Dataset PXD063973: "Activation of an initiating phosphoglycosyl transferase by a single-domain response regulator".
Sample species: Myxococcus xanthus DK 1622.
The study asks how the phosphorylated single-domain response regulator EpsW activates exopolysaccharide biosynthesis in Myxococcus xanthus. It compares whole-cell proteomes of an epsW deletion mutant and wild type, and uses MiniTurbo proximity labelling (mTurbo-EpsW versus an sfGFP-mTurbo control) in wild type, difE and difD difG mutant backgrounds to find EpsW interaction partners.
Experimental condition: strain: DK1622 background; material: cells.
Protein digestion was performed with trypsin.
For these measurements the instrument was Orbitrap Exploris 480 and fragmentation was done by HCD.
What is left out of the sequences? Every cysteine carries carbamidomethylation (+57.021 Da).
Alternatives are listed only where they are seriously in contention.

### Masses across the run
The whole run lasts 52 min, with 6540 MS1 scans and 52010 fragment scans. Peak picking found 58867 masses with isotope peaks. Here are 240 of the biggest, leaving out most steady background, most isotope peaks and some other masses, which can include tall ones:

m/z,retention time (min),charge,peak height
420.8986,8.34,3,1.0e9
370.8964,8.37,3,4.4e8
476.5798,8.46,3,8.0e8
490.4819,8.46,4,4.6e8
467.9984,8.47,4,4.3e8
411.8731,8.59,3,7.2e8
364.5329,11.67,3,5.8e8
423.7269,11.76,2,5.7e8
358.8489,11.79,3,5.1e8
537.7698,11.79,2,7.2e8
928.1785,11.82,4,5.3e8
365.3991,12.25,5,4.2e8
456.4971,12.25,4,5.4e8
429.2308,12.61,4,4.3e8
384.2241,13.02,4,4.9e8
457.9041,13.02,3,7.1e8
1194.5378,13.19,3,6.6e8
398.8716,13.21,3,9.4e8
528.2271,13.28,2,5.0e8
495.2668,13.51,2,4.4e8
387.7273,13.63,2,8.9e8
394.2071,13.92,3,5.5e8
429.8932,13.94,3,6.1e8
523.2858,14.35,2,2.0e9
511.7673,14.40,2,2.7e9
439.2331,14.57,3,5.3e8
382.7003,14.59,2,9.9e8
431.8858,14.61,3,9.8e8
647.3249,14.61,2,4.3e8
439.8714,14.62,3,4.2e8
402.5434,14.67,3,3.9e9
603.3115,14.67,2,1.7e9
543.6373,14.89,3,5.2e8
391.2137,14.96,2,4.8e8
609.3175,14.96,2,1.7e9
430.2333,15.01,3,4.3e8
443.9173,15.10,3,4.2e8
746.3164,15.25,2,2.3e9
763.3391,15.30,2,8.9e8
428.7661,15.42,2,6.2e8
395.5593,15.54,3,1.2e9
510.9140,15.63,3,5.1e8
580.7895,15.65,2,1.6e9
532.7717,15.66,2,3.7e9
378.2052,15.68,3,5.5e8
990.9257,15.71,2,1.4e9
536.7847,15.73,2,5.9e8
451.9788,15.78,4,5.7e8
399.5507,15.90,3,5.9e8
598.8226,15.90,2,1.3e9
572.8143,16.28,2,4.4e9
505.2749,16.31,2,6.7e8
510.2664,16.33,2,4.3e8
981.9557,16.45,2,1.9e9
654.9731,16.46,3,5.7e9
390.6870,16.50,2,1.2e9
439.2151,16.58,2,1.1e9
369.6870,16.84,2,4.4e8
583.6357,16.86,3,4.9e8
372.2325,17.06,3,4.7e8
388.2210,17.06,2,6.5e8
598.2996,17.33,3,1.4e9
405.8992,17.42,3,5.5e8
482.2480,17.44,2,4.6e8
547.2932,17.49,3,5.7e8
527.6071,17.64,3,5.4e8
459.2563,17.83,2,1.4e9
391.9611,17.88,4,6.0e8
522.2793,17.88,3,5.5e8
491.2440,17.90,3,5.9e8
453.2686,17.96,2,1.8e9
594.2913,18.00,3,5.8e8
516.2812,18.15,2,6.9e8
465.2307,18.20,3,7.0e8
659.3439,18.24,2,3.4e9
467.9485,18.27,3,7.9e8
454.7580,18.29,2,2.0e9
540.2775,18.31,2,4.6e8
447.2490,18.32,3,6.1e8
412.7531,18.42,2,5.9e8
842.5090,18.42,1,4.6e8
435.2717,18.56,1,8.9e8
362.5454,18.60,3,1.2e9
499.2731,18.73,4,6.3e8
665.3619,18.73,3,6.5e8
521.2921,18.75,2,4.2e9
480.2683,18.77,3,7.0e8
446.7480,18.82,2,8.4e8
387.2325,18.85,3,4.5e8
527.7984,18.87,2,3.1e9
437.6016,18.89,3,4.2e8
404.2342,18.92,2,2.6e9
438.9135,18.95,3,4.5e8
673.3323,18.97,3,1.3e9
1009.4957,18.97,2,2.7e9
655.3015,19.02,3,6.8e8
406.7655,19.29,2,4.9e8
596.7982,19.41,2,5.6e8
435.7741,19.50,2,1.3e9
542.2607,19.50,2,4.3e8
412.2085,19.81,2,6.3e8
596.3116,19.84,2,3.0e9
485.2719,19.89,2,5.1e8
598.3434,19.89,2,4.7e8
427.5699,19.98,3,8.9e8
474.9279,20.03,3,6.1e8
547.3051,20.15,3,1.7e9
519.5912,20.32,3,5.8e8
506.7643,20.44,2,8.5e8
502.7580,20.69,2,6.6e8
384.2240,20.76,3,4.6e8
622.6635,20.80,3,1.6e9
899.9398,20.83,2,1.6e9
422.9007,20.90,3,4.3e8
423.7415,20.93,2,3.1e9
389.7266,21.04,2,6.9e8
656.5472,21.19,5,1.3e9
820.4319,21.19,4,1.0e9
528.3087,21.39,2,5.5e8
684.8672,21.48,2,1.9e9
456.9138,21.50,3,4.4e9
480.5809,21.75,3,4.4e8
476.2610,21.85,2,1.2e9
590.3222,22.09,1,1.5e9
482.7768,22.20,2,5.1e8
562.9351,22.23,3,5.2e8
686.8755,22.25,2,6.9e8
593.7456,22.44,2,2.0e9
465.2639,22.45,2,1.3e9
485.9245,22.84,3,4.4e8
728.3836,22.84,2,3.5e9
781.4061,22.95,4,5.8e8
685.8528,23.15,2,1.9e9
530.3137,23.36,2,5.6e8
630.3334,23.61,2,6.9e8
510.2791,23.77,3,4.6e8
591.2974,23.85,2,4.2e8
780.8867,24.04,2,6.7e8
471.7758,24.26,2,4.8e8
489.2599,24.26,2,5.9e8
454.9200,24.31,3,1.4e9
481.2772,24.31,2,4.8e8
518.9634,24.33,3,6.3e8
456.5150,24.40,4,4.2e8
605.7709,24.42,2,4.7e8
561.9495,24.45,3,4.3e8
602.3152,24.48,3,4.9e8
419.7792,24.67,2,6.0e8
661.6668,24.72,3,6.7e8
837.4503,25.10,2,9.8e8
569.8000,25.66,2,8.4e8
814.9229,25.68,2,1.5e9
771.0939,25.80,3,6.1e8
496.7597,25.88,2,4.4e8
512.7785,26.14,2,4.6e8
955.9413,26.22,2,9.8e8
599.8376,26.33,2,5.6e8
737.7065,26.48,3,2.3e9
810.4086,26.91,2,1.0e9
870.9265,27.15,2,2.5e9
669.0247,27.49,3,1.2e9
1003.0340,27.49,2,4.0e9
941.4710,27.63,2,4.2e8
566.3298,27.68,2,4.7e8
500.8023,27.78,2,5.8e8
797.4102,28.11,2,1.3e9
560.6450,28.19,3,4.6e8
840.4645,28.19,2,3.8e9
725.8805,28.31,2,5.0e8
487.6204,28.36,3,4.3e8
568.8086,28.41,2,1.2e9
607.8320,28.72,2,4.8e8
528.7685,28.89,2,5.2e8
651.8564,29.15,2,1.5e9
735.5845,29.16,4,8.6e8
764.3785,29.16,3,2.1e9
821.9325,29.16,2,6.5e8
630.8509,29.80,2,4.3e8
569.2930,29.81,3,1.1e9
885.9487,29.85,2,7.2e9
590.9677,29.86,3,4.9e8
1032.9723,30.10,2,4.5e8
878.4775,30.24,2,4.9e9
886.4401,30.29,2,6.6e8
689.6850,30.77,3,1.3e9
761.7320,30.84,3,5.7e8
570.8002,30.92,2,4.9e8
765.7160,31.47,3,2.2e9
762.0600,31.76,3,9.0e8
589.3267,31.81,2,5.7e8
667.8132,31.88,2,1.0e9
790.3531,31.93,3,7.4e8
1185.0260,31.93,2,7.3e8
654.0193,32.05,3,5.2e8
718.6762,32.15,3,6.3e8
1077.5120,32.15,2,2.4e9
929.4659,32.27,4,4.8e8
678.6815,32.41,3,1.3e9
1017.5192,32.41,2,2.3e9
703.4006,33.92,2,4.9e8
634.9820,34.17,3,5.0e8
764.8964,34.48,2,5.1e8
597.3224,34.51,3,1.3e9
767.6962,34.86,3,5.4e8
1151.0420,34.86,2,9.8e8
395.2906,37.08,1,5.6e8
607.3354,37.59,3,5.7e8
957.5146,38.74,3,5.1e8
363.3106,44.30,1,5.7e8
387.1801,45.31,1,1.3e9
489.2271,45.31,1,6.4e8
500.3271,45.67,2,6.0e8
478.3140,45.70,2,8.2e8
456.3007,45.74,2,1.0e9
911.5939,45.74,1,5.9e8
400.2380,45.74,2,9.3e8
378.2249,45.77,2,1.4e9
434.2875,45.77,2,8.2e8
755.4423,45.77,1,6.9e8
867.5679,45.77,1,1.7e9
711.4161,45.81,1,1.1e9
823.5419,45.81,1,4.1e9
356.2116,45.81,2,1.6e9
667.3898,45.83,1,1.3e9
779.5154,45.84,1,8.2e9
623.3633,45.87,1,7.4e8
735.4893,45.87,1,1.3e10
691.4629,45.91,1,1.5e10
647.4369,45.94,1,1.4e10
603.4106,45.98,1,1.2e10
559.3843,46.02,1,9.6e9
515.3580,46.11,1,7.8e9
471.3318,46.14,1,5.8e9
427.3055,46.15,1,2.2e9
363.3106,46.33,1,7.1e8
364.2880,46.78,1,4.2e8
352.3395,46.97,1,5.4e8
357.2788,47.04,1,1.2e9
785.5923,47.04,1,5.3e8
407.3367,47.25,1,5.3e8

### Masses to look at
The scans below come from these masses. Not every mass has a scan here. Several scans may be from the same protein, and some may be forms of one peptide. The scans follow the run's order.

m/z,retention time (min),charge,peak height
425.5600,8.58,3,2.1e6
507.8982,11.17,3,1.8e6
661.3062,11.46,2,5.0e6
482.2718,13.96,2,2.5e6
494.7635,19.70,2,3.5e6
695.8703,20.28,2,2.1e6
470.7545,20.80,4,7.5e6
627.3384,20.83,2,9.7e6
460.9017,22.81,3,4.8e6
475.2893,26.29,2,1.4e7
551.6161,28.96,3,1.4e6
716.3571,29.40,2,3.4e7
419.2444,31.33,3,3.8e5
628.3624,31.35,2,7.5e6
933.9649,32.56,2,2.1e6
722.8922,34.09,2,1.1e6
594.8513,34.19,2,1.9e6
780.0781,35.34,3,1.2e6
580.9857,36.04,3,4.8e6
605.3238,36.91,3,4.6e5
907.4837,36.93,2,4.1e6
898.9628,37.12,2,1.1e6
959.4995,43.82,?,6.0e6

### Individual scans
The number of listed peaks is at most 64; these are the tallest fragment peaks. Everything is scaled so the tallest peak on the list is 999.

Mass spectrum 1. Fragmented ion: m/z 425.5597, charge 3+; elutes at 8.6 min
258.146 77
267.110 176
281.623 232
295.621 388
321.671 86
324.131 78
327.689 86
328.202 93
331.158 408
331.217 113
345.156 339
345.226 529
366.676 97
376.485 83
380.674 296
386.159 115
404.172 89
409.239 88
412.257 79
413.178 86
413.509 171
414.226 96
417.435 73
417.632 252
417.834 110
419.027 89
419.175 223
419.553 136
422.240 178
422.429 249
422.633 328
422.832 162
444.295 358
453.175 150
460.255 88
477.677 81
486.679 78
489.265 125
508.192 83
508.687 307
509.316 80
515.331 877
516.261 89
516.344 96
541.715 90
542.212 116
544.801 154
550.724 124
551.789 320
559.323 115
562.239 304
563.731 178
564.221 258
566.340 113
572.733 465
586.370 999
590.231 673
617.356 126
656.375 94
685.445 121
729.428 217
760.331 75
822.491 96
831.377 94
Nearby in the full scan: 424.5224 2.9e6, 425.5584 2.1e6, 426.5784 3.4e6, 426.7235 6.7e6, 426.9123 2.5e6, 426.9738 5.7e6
Call: GEHEHVAAVVAR (0.99)
Source protein: Serine/threonine protein kinase (MXAN_5886, Q1D000)
Fragment matches:
- int(EH), 267.11
- b5²⁺, 295.62
- b3, 324.13
- y3-NH3, 328.20
- b6²⁺, 345.16
- y3, 345.23
- b7²⁺, 380.67
- int(HEH-H2O), 386.16
- int(HEH), 404.17
- precursor-H2O³⁺, 419.55
- y4, 444.30
- b4, 453.18
- y5, 515.33
- y10²⁺, 544.80
- a5, 562.24
- y6, 586.37
- b5, 590.23
- y7, 685.45
- b7, 760.33
- y8, 822.49
- b8, 831.38

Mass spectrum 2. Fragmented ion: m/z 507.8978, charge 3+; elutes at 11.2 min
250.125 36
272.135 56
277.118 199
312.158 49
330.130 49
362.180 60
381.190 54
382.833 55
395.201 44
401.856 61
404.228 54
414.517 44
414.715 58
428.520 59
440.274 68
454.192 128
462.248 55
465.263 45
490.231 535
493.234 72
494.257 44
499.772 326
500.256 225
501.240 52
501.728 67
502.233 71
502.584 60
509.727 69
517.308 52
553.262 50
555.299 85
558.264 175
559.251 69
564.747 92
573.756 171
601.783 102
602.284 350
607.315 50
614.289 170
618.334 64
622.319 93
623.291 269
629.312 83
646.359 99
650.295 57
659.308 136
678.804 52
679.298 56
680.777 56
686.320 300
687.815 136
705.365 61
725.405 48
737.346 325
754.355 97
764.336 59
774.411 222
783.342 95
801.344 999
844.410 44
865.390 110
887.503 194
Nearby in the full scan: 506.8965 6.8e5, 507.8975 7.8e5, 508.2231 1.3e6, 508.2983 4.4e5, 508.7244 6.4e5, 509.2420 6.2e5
Call: FEVSGHTDSTGDAAK (0.90)
Source protein: OmpA family protein (MXAN_5164, Q1D206)
Fragment matches:
- b2, 277.12
- y10²⁺, 501.73
- b5-H2O, 502.23
- y12-H2O²⁺, 564.75
- y12²⁺, 573.76
- y13-H2O²⁺, 614.29
- y13²⁺, 623.29
- y14-H2O²⁺, 678.80
- b14-H2O²⁺, 679.30
- y14²⁺, 687.82
- y8, 764.34
- y9, 865.39

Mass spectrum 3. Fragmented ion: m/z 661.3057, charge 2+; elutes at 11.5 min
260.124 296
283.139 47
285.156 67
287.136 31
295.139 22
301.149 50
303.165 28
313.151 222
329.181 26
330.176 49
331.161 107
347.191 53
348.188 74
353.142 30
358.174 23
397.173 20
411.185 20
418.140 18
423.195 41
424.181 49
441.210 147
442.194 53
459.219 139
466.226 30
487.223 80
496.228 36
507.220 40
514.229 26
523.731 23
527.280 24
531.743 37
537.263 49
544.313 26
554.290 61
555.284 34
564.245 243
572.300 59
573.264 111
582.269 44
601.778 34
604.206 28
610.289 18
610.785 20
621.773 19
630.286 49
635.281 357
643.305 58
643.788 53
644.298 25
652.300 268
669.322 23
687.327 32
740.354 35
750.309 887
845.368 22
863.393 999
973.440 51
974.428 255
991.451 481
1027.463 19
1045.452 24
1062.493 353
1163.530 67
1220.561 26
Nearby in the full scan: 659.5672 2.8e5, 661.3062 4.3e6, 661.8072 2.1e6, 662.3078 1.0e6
Call: TGTAQLDAGCEAK (0.99)
Source protein: OmpA family protein (MXAN_5164, Q1D206)
Fragment matches:
- b3, 260.12
- int(TAQ-H2O), 283.14
- int(TAQ), 301.15
- a4, 303.17
- b4-H2O, 313.15
- y3-H2O, 329.18
- b4, 331.16
- y3, 347.19
- int(GTAQ), 358.17
- int(AGCE), 418.14
- y8-H2O²⁺, 423.20
- b5-H2O, 441.21
- b5-NH3, 442.19
- b5, 459.22
- y9-H2O²⁺, 487.22
- y9²⁺, 496.23
- y4, 507.22
- y10²⁺, 531.74
- a6, 544.31
- b6-H2O, 554.29
- b6-NH3, 555.28
- y5, 564.25
- b6, 572.30
- y11-H2O²⁺, 573.26
- y11²⁺, 582.27
- y12-H2O²⁺, 601.78
- y12²⁺, 610.79
- y6, 635.28
- precursor-H2O²⁺, 652.30
- b7-H2O, 669.32
- b7, 687.33
- b8-H2O, 740.35
- y7, 750.31
- y8-H2O, 845.37
- y8, 863.39
- y9-H2O, 973.44
- y9-NH3, 974.43
- y9, 991.45
- y10-NH3, 1045.45
- y10, 1062.49
- y11, 1163.53
- y12, 1220.56

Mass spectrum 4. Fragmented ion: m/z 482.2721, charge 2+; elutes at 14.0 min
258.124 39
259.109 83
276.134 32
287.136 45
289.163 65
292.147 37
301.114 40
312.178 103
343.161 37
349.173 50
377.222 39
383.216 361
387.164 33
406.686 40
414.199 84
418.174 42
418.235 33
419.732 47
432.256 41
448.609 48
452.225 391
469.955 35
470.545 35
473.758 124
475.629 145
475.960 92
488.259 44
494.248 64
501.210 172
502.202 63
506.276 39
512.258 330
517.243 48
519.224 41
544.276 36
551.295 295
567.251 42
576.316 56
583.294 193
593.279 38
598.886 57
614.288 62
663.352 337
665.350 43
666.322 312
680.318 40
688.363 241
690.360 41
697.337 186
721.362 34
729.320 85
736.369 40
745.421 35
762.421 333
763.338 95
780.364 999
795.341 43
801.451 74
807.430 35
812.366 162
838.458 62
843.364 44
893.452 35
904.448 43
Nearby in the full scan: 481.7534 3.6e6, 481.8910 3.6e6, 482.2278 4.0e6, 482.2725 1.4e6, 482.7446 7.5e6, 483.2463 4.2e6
Call: unassigned
Several fragments fit a peptide of similar m/z: QFENLDNAEAHR/3 at m/z 481.89, with b2 276.13, y2 312.18, y3 383.22, y4 512.26, y5 583.29, y6 697.34, y7 812.37

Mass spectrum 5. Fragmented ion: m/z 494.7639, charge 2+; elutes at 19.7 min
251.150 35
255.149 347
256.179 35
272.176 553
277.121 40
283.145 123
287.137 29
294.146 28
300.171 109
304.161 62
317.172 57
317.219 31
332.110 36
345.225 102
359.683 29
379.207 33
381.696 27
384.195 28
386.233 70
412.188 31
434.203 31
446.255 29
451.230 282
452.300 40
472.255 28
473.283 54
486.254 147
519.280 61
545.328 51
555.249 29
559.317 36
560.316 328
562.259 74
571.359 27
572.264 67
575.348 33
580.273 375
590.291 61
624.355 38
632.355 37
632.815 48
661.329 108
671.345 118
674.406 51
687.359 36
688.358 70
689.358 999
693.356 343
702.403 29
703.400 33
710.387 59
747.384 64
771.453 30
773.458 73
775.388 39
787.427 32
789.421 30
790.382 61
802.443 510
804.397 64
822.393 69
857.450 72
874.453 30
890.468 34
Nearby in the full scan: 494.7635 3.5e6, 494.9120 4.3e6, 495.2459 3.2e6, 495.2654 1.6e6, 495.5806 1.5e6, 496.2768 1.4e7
Call: WLESQGLR (0.99)
Source protein: VOC domain-containing protein (MXAN_3575, Q1D6F8)
Fragment matches:
- a2, 272.18
- b2, 300.17
- y3, 345.23
- y4, 473.28
- precursor-NH3²⁺, 486.25
- y5, 560.32
- y6-H2O, 671.35
- y6, 689.36
- y7, 802.44

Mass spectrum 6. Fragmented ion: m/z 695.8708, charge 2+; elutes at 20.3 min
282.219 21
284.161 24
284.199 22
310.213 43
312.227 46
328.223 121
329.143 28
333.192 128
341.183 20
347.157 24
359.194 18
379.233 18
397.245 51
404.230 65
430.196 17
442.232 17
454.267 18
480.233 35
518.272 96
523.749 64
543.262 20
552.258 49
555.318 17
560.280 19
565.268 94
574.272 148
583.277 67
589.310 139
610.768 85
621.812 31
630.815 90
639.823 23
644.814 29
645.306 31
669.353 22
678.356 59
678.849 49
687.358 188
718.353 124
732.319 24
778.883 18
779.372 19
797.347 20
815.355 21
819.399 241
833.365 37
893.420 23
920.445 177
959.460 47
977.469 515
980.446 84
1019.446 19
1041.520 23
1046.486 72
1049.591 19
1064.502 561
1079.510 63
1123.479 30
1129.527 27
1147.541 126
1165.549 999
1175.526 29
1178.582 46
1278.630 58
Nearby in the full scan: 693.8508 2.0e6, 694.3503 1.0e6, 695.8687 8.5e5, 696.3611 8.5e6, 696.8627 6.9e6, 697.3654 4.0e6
Call: VIVVSCTAVESAR (0.90)
Source protein: GMC family oxidoreductase (MXAN_1340, Q1DCM6)
Fragment matches:
- b3, 312.23
- y3, 333.19
- precursor-NH3²⁺, 687.36
- y8, 893.42
- y9, 980.45
- y10, 1079.51
- y11, 1178.58

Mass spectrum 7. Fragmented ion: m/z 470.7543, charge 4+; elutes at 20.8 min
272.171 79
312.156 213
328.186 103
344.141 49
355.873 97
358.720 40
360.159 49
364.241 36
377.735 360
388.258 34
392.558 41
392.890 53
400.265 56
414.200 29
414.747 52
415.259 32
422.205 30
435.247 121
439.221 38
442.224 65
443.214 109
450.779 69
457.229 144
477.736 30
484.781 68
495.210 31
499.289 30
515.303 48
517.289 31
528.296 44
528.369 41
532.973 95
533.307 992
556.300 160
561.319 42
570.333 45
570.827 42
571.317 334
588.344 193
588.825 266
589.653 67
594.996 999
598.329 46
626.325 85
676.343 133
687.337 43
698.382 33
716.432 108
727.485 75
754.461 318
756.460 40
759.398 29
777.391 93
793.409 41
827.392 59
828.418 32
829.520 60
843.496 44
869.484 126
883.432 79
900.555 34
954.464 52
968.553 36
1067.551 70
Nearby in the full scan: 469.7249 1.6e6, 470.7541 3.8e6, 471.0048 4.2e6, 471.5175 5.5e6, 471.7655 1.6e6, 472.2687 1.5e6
Call: VEVDLMQPVDPEKKPR (0.99)
Source protein: VOC domain-containing protein (MXAN_3575, Q1D6F8)
Fragment matches:
- y2, 272.17
- int(PVD), 312.16
- b3, 328.19
- y9³⁺, 355.87
- int(DLM), 360.16
- y6²⁺, 377.74
- y3, 400.27
- y7²⁺, 435.25
- b4, 443.21
- int(EVDL), 457.23
- y8²⁺, 484.78
- y4, 528.37
- y9²⁺, 533.31
- b5, 556.30
- y10-NH3²⁺, 588.83
- b6, 687.34
- y6, 754.46
- y7, 869.48
- y8, 968.55

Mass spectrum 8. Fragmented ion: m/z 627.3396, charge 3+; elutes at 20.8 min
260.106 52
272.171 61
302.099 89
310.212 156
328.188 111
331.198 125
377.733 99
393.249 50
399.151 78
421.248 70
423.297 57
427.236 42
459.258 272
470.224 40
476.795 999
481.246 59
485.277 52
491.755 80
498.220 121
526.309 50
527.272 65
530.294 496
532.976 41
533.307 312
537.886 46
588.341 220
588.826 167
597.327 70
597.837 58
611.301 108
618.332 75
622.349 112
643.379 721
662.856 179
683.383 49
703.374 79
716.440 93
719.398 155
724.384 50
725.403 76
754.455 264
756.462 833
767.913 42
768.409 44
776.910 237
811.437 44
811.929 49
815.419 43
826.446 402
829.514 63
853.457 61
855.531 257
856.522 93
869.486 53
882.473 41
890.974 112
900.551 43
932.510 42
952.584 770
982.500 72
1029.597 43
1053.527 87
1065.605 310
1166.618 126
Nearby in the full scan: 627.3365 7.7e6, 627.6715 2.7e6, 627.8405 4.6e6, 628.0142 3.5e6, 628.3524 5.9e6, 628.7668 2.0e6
The same neutral mass as scan 7, in a different charge state and at about the same time. The peaks in common include scan 7's b3, y2, y6, y6²⁺, y7 and y9²⁺.
Call: VEVDLMQPVDPEKKPR (0.90)
Source protein: VOC domain-containing protein (MXAN_3575, Q1D6F8)
Fragment matches:
- y2, 272.17
- b3, 328.19
- y6²⁺, 377.73
- int(DPEK), 470.22
- y9²⁺, 533.31
- y10-NH3²⁺, 588.83
- y11²⁺, 662.86
- y12²⁺, 719.40
- y6, 754.46
- y13-H2O²⁺, 767.91
- y13-H2O²⁺ 13C, 768.41
- y13²⁺, 776.91
- y14²⁺, 826.45
- y7, 869.49
- y15²⁺, 890.97
- y9, 1065.61
Probable second peptide in the scan: GDEPVIIAGASPK/2 at m/z 627.34, with b3 302.10, y3 331.20, b4 399.15, y5 459.26, b5 498.22, y6 530.29, b6 611.30, y7 643.38, b7 724.38, y8 756.46, y9 855.53, y10 952.58

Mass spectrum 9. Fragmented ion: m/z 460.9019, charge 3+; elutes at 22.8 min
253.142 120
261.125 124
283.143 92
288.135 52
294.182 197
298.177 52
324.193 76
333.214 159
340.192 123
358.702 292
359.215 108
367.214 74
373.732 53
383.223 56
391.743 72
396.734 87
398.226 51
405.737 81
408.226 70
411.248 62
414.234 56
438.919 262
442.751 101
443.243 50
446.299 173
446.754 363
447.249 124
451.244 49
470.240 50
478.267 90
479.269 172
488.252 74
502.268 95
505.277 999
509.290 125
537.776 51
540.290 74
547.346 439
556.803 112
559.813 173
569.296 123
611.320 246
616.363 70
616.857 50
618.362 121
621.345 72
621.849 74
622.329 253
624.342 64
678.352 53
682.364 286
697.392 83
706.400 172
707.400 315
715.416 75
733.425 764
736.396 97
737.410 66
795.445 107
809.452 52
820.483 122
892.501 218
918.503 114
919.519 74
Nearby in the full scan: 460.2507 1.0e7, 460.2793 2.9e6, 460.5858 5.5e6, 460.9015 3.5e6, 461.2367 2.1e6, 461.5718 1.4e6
Call: MDLEPLAAEHVR (0.99)
Source protein: Serine/threonine protein kinase (MXAN_5886, Q1D000)
Fragment matches:
- y7²⁺, 398.23
- y3, 411.25
- y8²⁺, 446.75
- y9-H2O²⁺, 502.27
- y4, 540.29
- y5, 611.32
- y6, 682.36
- y7, 795.45
- y8, 892.50
Probable second peptide in the scan: M[+15.9949]LTVGDKIPNFK/3 at m/z 460.25, with b2 261.13, y2 294.18, y3 408.23, y4 505.28, y5 618.36, y8 918.50

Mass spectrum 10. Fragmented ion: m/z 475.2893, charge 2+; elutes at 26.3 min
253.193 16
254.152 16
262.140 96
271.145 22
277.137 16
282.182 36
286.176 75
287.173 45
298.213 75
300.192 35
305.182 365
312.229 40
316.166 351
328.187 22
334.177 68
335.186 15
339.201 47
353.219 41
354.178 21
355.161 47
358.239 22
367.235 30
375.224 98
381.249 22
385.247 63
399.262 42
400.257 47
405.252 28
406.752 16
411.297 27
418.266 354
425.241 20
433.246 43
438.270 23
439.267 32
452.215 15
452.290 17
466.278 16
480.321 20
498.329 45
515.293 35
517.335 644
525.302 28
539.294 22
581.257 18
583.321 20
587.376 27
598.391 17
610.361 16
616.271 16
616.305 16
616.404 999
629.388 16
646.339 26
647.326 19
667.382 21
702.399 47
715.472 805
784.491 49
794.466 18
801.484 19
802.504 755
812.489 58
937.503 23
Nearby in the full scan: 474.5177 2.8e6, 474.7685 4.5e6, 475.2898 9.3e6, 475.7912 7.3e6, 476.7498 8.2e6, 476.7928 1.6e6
Call: FSVVVLSAK (0.99)
Source protein: Glycosyl transferase family 1 (BHS09_14435, A0AAE6FZW8)
Fragment matches:
- int(SVV), 286.18
- y3-H2O, 287.17
- int(VVV), 298.21
- y6-NH3²⁺, 300.19
- y3, 305.18
- int(VVL), 312.23
- b3-H2O, 316.17
- b3, 334.18
- y7²⁺, 358.24
- int(SVVV), 385.25
- int(VVLS), 399.26
- y4-H2O, 400.26
- a4, 405.25
- int(VVVL), 411.30
- y4, 418.27
- b4, 433.25
- y5, 517.34
- y6-H2O, 598.39
- y6, 616.40
- y7, 715.47
- y8-H2O, 784.49
- y8, 802.50

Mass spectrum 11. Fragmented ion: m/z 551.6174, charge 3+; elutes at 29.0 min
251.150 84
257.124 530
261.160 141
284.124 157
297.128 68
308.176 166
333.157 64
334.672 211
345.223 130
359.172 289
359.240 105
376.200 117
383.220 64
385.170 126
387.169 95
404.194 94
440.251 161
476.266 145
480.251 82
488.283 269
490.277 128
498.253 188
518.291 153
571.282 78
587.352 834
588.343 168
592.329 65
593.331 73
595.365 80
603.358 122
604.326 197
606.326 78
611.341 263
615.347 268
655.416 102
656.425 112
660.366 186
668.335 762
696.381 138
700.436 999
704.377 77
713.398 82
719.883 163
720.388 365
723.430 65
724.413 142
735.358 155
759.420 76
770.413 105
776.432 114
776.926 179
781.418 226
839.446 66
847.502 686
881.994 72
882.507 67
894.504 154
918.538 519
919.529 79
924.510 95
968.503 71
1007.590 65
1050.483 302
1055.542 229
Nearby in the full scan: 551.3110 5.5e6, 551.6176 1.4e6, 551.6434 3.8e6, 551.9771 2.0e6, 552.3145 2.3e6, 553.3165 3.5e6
Call: LAAPHIPSMMQMAVR (0.90)
Source protein: Membrane protein (MXAN_2217, Q1DA85)
Fragment matches:
- y3, 345.22
- y4, 476.27
- b5, 490.28
- b6, 603.36
- y5, 604.33
- y6, 735.36
- y9, 1050.48

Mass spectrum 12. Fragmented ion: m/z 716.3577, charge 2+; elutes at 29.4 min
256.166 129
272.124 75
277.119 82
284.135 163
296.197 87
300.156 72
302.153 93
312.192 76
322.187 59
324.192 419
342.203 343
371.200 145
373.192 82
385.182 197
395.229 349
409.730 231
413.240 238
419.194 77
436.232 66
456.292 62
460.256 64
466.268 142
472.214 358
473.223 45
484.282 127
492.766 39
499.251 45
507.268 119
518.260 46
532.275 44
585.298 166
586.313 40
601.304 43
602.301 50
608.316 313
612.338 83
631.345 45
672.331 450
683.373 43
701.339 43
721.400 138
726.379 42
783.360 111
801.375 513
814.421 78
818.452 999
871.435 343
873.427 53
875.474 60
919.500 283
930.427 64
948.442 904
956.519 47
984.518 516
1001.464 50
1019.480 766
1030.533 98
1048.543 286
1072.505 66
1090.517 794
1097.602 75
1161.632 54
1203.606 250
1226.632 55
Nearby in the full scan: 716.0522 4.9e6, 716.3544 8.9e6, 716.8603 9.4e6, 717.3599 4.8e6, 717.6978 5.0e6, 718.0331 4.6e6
Call: EVIAAFESLSTAGH (0.99)
Source protein: VOC domain-containing protein (MXAN_3575, Q1D6F8)
Fragment matches:
- int(IAA), 256.17
- int(FE), 277.12
- y3, 284.14
- b3-H2O, 324.19
- b3, 342.20
- y4, 385.18
- b4-H2O, 395.23
- b4, 413.24
- int(AAFE), 419.19
- b5-H2O, 466.27
- y5, 472.21
- b5, 484.28
- y6, 585.30
- y12²⁺, 602.30
- b6, 631.35
- y7, 672.33
- y8-H2O, 783.36
- y8, 801.38
- y9-H2O, 930.43
- y9, 948.44
- y10-H2O, 1001.46
- y10, 1019.48
- y11-H2O, 1072.51
- y11, 1090.52
- y12, 1203.61
Probable second peptide in the scan: GLMAKPSGEIIETPITANFR/3 at m/z 715.72, with b3 302.15, y2 322.19, b4 373.19, y3 436.23, y4 507.27, y5 608.32, y6 721.40, y7 818.45, b9 871.44, y8 919.50, b10 984.52, y9 1048.54, b11 1097.60, y10 1161.63

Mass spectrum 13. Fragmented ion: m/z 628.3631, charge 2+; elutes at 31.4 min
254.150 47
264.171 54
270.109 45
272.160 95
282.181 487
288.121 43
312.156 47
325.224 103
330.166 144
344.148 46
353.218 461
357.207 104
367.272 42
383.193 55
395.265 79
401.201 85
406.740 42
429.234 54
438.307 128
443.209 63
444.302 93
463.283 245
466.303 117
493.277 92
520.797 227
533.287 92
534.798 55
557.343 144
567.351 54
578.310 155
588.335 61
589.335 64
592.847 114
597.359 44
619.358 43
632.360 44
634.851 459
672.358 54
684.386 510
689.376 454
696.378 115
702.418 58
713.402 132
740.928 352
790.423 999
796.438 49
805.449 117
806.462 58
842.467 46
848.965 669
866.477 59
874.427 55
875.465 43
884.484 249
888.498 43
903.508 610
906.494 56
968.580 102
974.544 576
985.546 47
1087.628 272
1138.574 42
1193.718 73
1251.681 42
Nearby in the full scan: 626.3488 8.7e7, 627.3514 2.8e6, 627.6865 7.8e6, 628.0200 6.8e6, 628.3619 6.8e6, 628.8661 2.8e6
Call: APLAITGVMNLR (0.99)
Source protein: Fibril biogenesis regulator DifC (difC, Q1CXR2)
Fragment matches:
- int(ITG-H2O), 254.15
- b3-H2O, 264.17
- int(ITG), 272.16
- b3, 282.18
- a4, 325.22
- b4, 353.22
- int(PLAI), 395.27
- a5, 438.31
- b5, 466.30
- y4, 533.29
- b6, 567.35
- y11²⁺, 592.85
- precursor-H2O²⁺, 619.36
- y5, 632.36
- y6, 689.38
- y7, 790.42
- y8, 903.51
- y9, 974.54
- y10, 1087.63

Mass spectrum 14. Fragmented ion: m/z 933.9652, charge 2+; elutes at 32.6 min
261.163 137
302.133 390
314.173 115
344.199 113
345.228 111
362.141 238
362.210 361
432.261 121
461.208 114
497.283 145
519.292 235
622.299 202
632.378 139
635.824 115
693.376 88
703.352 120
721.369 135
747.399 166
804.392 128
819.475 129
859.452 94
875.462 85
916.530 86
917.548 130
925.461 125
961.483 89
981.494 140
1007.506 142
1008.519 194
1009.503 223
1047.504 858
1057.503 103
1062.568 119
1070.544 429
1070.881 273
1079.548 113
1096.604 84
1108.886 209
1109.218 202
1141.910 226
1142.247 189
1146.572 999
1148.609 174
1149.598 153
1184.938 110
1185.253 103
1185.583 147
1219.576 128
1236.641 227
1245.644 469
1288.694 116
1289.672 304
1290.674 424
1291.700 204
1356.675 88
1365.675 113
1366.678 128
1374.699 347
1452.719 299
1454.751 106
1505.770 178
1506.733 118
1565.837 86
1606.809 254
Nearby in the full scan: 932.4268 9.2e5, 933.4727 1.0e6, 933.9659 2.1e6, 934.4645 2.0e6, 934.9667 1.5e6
Call: FITMEVVDGQDLSSLGR (0.99)
Source protein: Serine/threonine protein kinase (MXAN_5886, Q1D000)
Fragment matches:
- b2, 261.16
- int(VVD), 314.17
- b3-H2O, 344.20
- y3, 345.23
- int(TME), 362.14
- b3, 362.21
- y4, 432.26
- int(TMEV), 461.21
- y5, 519.29
- b5, 622.30
- y6, 632.38
- b6-H2O, 703.35
- b6, 721.37
- y7, 747.40
- y8, 875.46
- precursor-NH3²⁺, 925.46
- y10, 1047.50
- y11, 1146.57
- y12, 1245.64
- y13-H2O, 1356.68
- y13, 1374.70
- y15, 1606.81
Probable second peptide in the scan: SVDISESSNEFLDVVAR/2 at m/z 933.96, with y7 819.48, y9 1062.57, y10 1149.60, y12 1365.68

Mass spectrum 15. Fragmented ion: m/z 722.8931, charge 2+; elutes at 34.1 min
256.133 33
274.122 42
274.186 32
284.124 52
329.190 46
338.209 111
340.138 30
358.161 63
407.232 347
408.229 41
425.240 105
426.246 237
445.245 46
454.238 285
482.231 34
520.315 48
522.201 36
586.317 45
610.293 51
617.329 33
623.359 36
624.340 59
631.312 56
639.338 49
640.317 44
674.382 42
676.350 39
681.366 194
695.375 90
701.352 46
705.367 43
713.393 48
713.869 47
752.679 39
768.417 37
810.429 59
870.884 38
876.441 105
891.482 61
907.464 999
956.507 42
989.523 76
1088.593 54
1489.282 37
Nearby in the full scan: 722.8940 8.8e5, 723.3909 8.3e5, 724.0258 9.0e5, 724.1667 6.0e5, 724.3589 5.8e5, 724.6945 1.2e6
Call: [-17.0265]-QLLSLPEGPTPPGR (0.99)
Source protein: Fibril biogenesis regulator DifC (difC, Q1CXR2)
Fragment matches:
- int(PEG), 284.12
- y3, 329.19
- b3, 338.21
- b4-H2O, 407.23
- b4, 425.24
- y4, 426.25
- y9²⁺, 454.24
- b5-H2O, 520.32
- y6, 624.34
- y7, 681.37
- y9, 907.46
Probable second peptide in the scan: DLEVLSDVIAESR/2 at m/z 723.38, with b3 358.16, y6 674.38, y8 876.44, y9 989.52, y10 1088.59

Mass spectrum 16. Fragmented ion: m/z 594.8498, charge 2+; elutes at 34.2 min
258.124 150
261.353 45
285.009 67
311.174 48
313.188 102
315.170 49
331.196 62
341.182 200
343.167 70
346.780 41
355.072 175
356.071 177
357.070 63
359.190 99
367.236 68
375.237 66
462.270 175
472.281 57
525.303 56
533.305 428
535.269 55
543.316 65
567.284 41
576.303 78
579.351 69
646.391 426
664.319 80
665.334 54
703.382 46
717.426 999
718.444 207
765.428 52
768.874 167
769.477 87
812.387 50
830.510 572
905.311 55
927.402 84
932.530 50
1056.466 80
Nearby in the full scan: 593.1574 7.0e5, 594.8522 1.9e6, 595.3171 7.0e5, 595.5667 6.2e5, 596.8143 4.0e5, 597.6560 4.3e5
Call: ASSLLALASSLR (0.99)
Source protein: Serine/threonine protein kinase (MXAN_5886, Q1D000)
Fragment matches:
- a4, 331.20
- b4-H2O, 341.18
- b4, 359.19
- y3, 375.24
- y4, 462.27
- b5, 472.28
- b6-H2O, 525.30
- y5, 533.31
- b6, 543.32
- y6, 646.39
- y7, 717.43
- y8, 830.51

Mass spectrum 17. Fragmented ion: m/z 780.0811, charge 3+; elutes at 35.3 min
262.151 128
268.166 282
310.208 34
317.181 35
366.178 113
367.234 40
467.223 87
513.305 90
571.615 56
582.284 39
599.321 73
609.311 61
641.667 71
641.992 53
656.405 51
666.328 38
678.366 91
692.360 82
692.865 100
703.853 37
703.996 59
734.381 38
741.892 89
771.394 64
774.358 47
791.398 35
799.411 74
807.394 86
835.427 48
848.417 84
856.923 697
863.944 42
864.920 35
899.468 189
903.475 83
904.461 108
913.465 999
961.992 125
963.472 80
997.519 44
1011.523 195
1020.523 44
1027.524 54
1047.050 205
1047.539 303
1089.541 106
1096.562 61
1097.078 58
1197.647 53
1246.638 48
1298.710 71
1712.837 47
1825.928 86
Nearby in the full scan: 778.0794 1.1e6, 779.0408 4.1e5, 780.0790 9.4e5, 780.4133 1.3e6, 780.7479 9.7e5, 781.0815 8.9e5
Call: VHETPLNHVGLWVDDLPVAVQ (0.99)
Source protein: VOC domain-containing protein (MXAN_3575, Q1D6F8)
Fragment matches:
- int(PVA), 268.17
- y3, 317.18
- b3, 366.18
- int(PVAV), 367.23
- b4, 467.22
- y5, 513.31
- b11²⁺, 599.32
- b12²⁺, 692.36
- b12²⁺ 13C, 692.87
- b13²⁺, 741.89
- b7, 791.40
- b14²⁺, 799.41
- b15-NH3²⁺, 848.42
- b15²⁺, 856.92
- b16-H2O²⁺, 904.46
- b16²⁺, 913.47
- b17²⁺, 961.99
- b18²⁺, 1011.52
- b9, 1027.52
- b19²⁺, 1047.05
- b20²⁺, 1096.56
- b11, 1197.65
- b15, 1712.84
- b16, 1825.93

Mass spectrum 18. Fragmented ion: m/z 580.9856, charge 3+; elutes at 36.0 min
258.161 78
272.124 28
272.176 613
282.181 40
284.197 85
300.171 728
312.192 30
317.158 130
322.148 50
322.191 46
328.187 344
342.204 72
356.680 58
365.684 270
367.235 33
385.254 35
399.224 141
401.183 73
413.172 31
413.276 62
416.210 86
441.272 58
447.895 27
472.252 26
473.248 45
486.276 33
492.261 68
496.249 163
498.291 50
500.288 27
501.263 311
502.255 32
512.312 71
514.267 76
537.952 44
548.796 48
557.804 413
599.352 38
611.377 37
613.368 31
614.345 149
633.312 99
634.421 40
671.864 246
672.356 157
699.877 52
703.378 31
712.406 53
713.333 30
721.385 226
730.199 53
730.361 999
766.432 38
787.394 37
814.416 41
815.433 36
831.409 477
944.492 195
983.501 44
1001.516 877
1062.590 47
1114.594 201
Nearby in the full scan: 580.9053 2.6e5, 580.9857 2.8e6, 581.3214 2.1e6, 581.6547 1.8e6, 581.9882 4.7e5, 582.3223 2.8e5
Call: LWVDLLGLTPHGTYR (0.99)
Source protein: VOC domain-containing protein (MXAN_3575, Q1D6F8)
Fragment matches:
- a2, 272.18
- int(LLG), 284.20
- b2, 300.17
- int(LTP), 312.19
- y5²⁺, 317.16
- int(VDL), 328.19
- int(DLL), 342.20
- y6-H2O²⁺, 356.68
- y6²⁺, 365.68
- int(DLLG), 399.22
- int(WVD), 401.18
- y7²⁺, 416.21
- int(VDLL), 441.27
- y9-H2O²⁺, 492.26
- y4, 496.25
- y9²⁺, 501.26
- b4, 514.27
- y10-H2O²⁺, 548.80
- y10²⁺, 557.80
- y11²⁺, 614.35
- y5, 633.31
- y12²⁺, 671.86
- y6-NH3, 713.33
- y13²⁺, 721.39
- y6, 730.36
- y7, 831.41
- y8, 944.49
- y9-H2O, 983.50
- y9, 1001.52
- y10, 1114.59

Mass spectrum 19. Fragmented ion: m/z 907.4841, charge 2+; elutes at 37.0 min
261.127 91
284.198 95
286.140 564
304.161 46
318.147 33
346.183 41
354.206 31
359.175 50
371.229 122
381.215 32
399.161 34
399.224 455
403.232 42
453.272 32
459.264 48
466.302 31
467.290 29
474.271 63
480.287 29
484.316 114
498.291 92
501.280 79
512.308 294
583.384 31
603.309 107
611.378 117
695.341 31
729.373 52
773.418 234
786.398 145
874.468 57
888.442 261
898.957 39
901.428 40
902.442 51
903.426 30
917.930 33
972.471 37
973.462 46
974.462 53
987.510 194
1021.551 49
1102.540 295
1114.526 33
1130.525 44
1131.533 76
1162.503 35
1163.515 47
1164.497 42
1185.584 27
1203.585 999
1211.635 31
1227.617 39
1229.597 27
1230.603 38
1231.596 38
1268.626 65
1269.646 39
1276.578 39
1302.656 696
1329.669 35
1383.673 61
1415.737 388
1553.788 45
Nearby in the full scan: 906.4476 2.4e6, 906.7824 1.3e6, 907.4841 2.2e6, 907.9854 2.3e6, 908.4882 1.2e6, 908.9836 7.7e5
Call: DLGLLVTDVDGIEAVER (0.99)
Source protein: Fibril biogenesis regulator DifC (difC, Q1CXR2)
Fragment matches:
- int(LGL), 284.20
- b3, 286.14
- y2, 304.16
- a4, 371.23
- b4-H2O, 381.22
- b4, 399.22
- y3, 403.23
- y4, 474.27
- a5, 484.32
- b5, 512.31
- a6, 583.38
- y5, 603.31
- b6, 611.38
- y7, 773.42
- y8, 888.44
- y9, 987.51
- y10, 1102.54
- y11-H2O, 1185.58
- y11, 1203.59
- y12, 1302.66
- y13, 1415.74

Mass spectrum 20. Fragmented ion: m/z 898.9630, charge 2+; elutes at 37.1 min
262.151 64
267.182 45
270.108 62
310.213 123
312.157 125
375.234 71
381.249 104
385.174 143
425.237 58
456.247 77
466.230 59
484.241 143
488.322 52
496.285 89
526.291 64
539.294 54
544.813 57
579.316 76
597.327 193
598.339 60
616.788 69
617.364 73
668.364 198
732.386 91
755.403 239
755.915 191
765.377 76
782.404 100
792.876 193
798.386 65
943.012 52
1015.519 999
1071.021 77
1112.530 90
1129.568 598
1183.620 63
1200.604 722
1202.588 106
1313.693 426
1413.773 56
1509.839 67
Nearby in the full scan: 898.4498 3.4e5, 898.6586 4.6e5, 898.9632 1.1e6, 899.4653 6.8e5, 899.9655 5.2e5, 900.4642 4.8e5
Call: ATDPVLANPWDEILSR (0.99)
Source protein: Serine/threonine protein kinase (MXAN_5886, Q1D000)
Fragment matches:
- y2, 262.15
- b3-H2O, 270.11
- int(PVL), 310.21
- int(DPV), 312.16
- y3, 375.23
- int(PVLA), 381.25
- b4, 385.17
- int(DPVL), 425.24
- a5, 456.25
- b5-H2O, 466.23
- b5, 484.24
- y4, 488.32
- b6-H2O, 579.32
- b6, 597.33
- y5, 617.36
- b7, 668.36
- y6, 732.39
- y13²⁺, 755.40
- b8-NH3, 765.38
- b8, 782.40
- y8, 1015.52
- y9-NH3, 1112.53
- y9, 1129.57
- y10, 1200.60
- y11, 1313.69

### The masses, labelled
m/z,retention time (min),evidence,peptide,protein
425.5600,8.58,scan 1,GEHEHVAAVVAR,Serine/threonine protein kinase (Q1D000)
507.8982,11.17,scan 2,FEVSGHTDSTGDAAK,OmpA family protein (Q1D206)
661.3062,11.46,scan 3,TGTAQLDAGCEAK,OmpA family protein (Q1D206)
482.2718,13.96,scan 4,unassigned,-
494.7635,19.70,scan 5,WLESQGLR,VOC domain-containing protein (Q1D6F8)
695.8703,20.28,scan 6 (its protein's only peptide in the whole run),VIVVSCTAVESAR,GMC family oxidoreductase (Q1DCM6) (rests on one peptide)
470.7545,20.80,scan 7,VEVDLMQPVDPEKKPR,VOC domain-containing protein (Q1D6F8)
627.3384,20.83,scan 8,VEVDLMQPVDPEKKPR,VOC domain-containing protein (Q1D6F8)
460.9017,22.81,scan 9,MDLEPLAAEHVR,Serine/threonine protein kinase (Q1D000)
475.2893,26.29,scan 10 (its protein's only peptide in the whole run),FSVVVLSAK,Glycosyl transferase family 1 (A0AAE6FZW8) (rests on one peptide)
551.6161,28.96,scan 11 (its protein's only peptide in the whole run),LAAPHIPSMMQMAVR,Membrane protein (Q1DA85) (rests on one peptide)
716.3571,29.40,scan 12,EVIAAFESLSTAGH,VOC domain-containing protein (Q1D6F8)
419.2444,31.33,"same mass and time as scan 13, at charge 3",APLAITGVMNLR,difC
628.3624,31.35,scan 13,APLAITGVMNLR,difC
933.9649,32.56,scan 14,FITMEVVDGQDLSSLGR,Serine/threonine protein kinase (Q1D000)
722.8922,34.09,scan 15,[-17.0265]-QLLSLPEGPTPPGR,difC
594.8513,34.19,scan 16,ASSLLALASSLR,Serine/threonine protein kinase (Q1D000)
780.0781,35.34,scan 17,VHETPLNHVGLWVDDLPVAVQ,VOC domain-containing protein (Q1D6F8)
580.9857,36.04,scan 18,LWVDLLGLTPHGTYR,VOC domain-containing protein (Q1D6F8)
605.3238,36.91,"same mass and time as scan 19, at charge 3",DLGLLVTDVDGIEAVER,difC
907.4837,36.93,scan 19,DLGLLVTDVDGIEAVER,difC
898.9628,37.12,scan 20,ATDPVLANPWDEILSR,Serine/threonine protein kinase (Q1D000)
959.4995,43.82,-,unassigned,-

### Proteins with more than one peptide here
- Scans 1, 9, 14, 16 and 20: 5 peptides of Serine/threonine protein kinase (MXAN_5886, Q1D000). These scans cover residues 88-104, 483-494, 993-1004, 1089-1104 and 1169-1180 of its 1194 residues.
- Scans 2 and 3: 2 peptides of OmpA family protein (MXAN_5164, Q1D206). These scans cover residues 61-73 and 98-112 of its 171 residues.
- Scans 5, 7, 8, 12, 17 and 18: 5 peptides of VOC domain-containing protein (MXAN_3575, Q1D6F8). These scans cover residues 52-66, 86-130 and 173-186 of its 186 residues.
- Scans 13, 15 and 19: 3 peptides of Fibril biogenesis regulator DifC (difC, Q1CXR2). These scans cover residues 36-47, 58-71 and 81-97 of its 140 residues.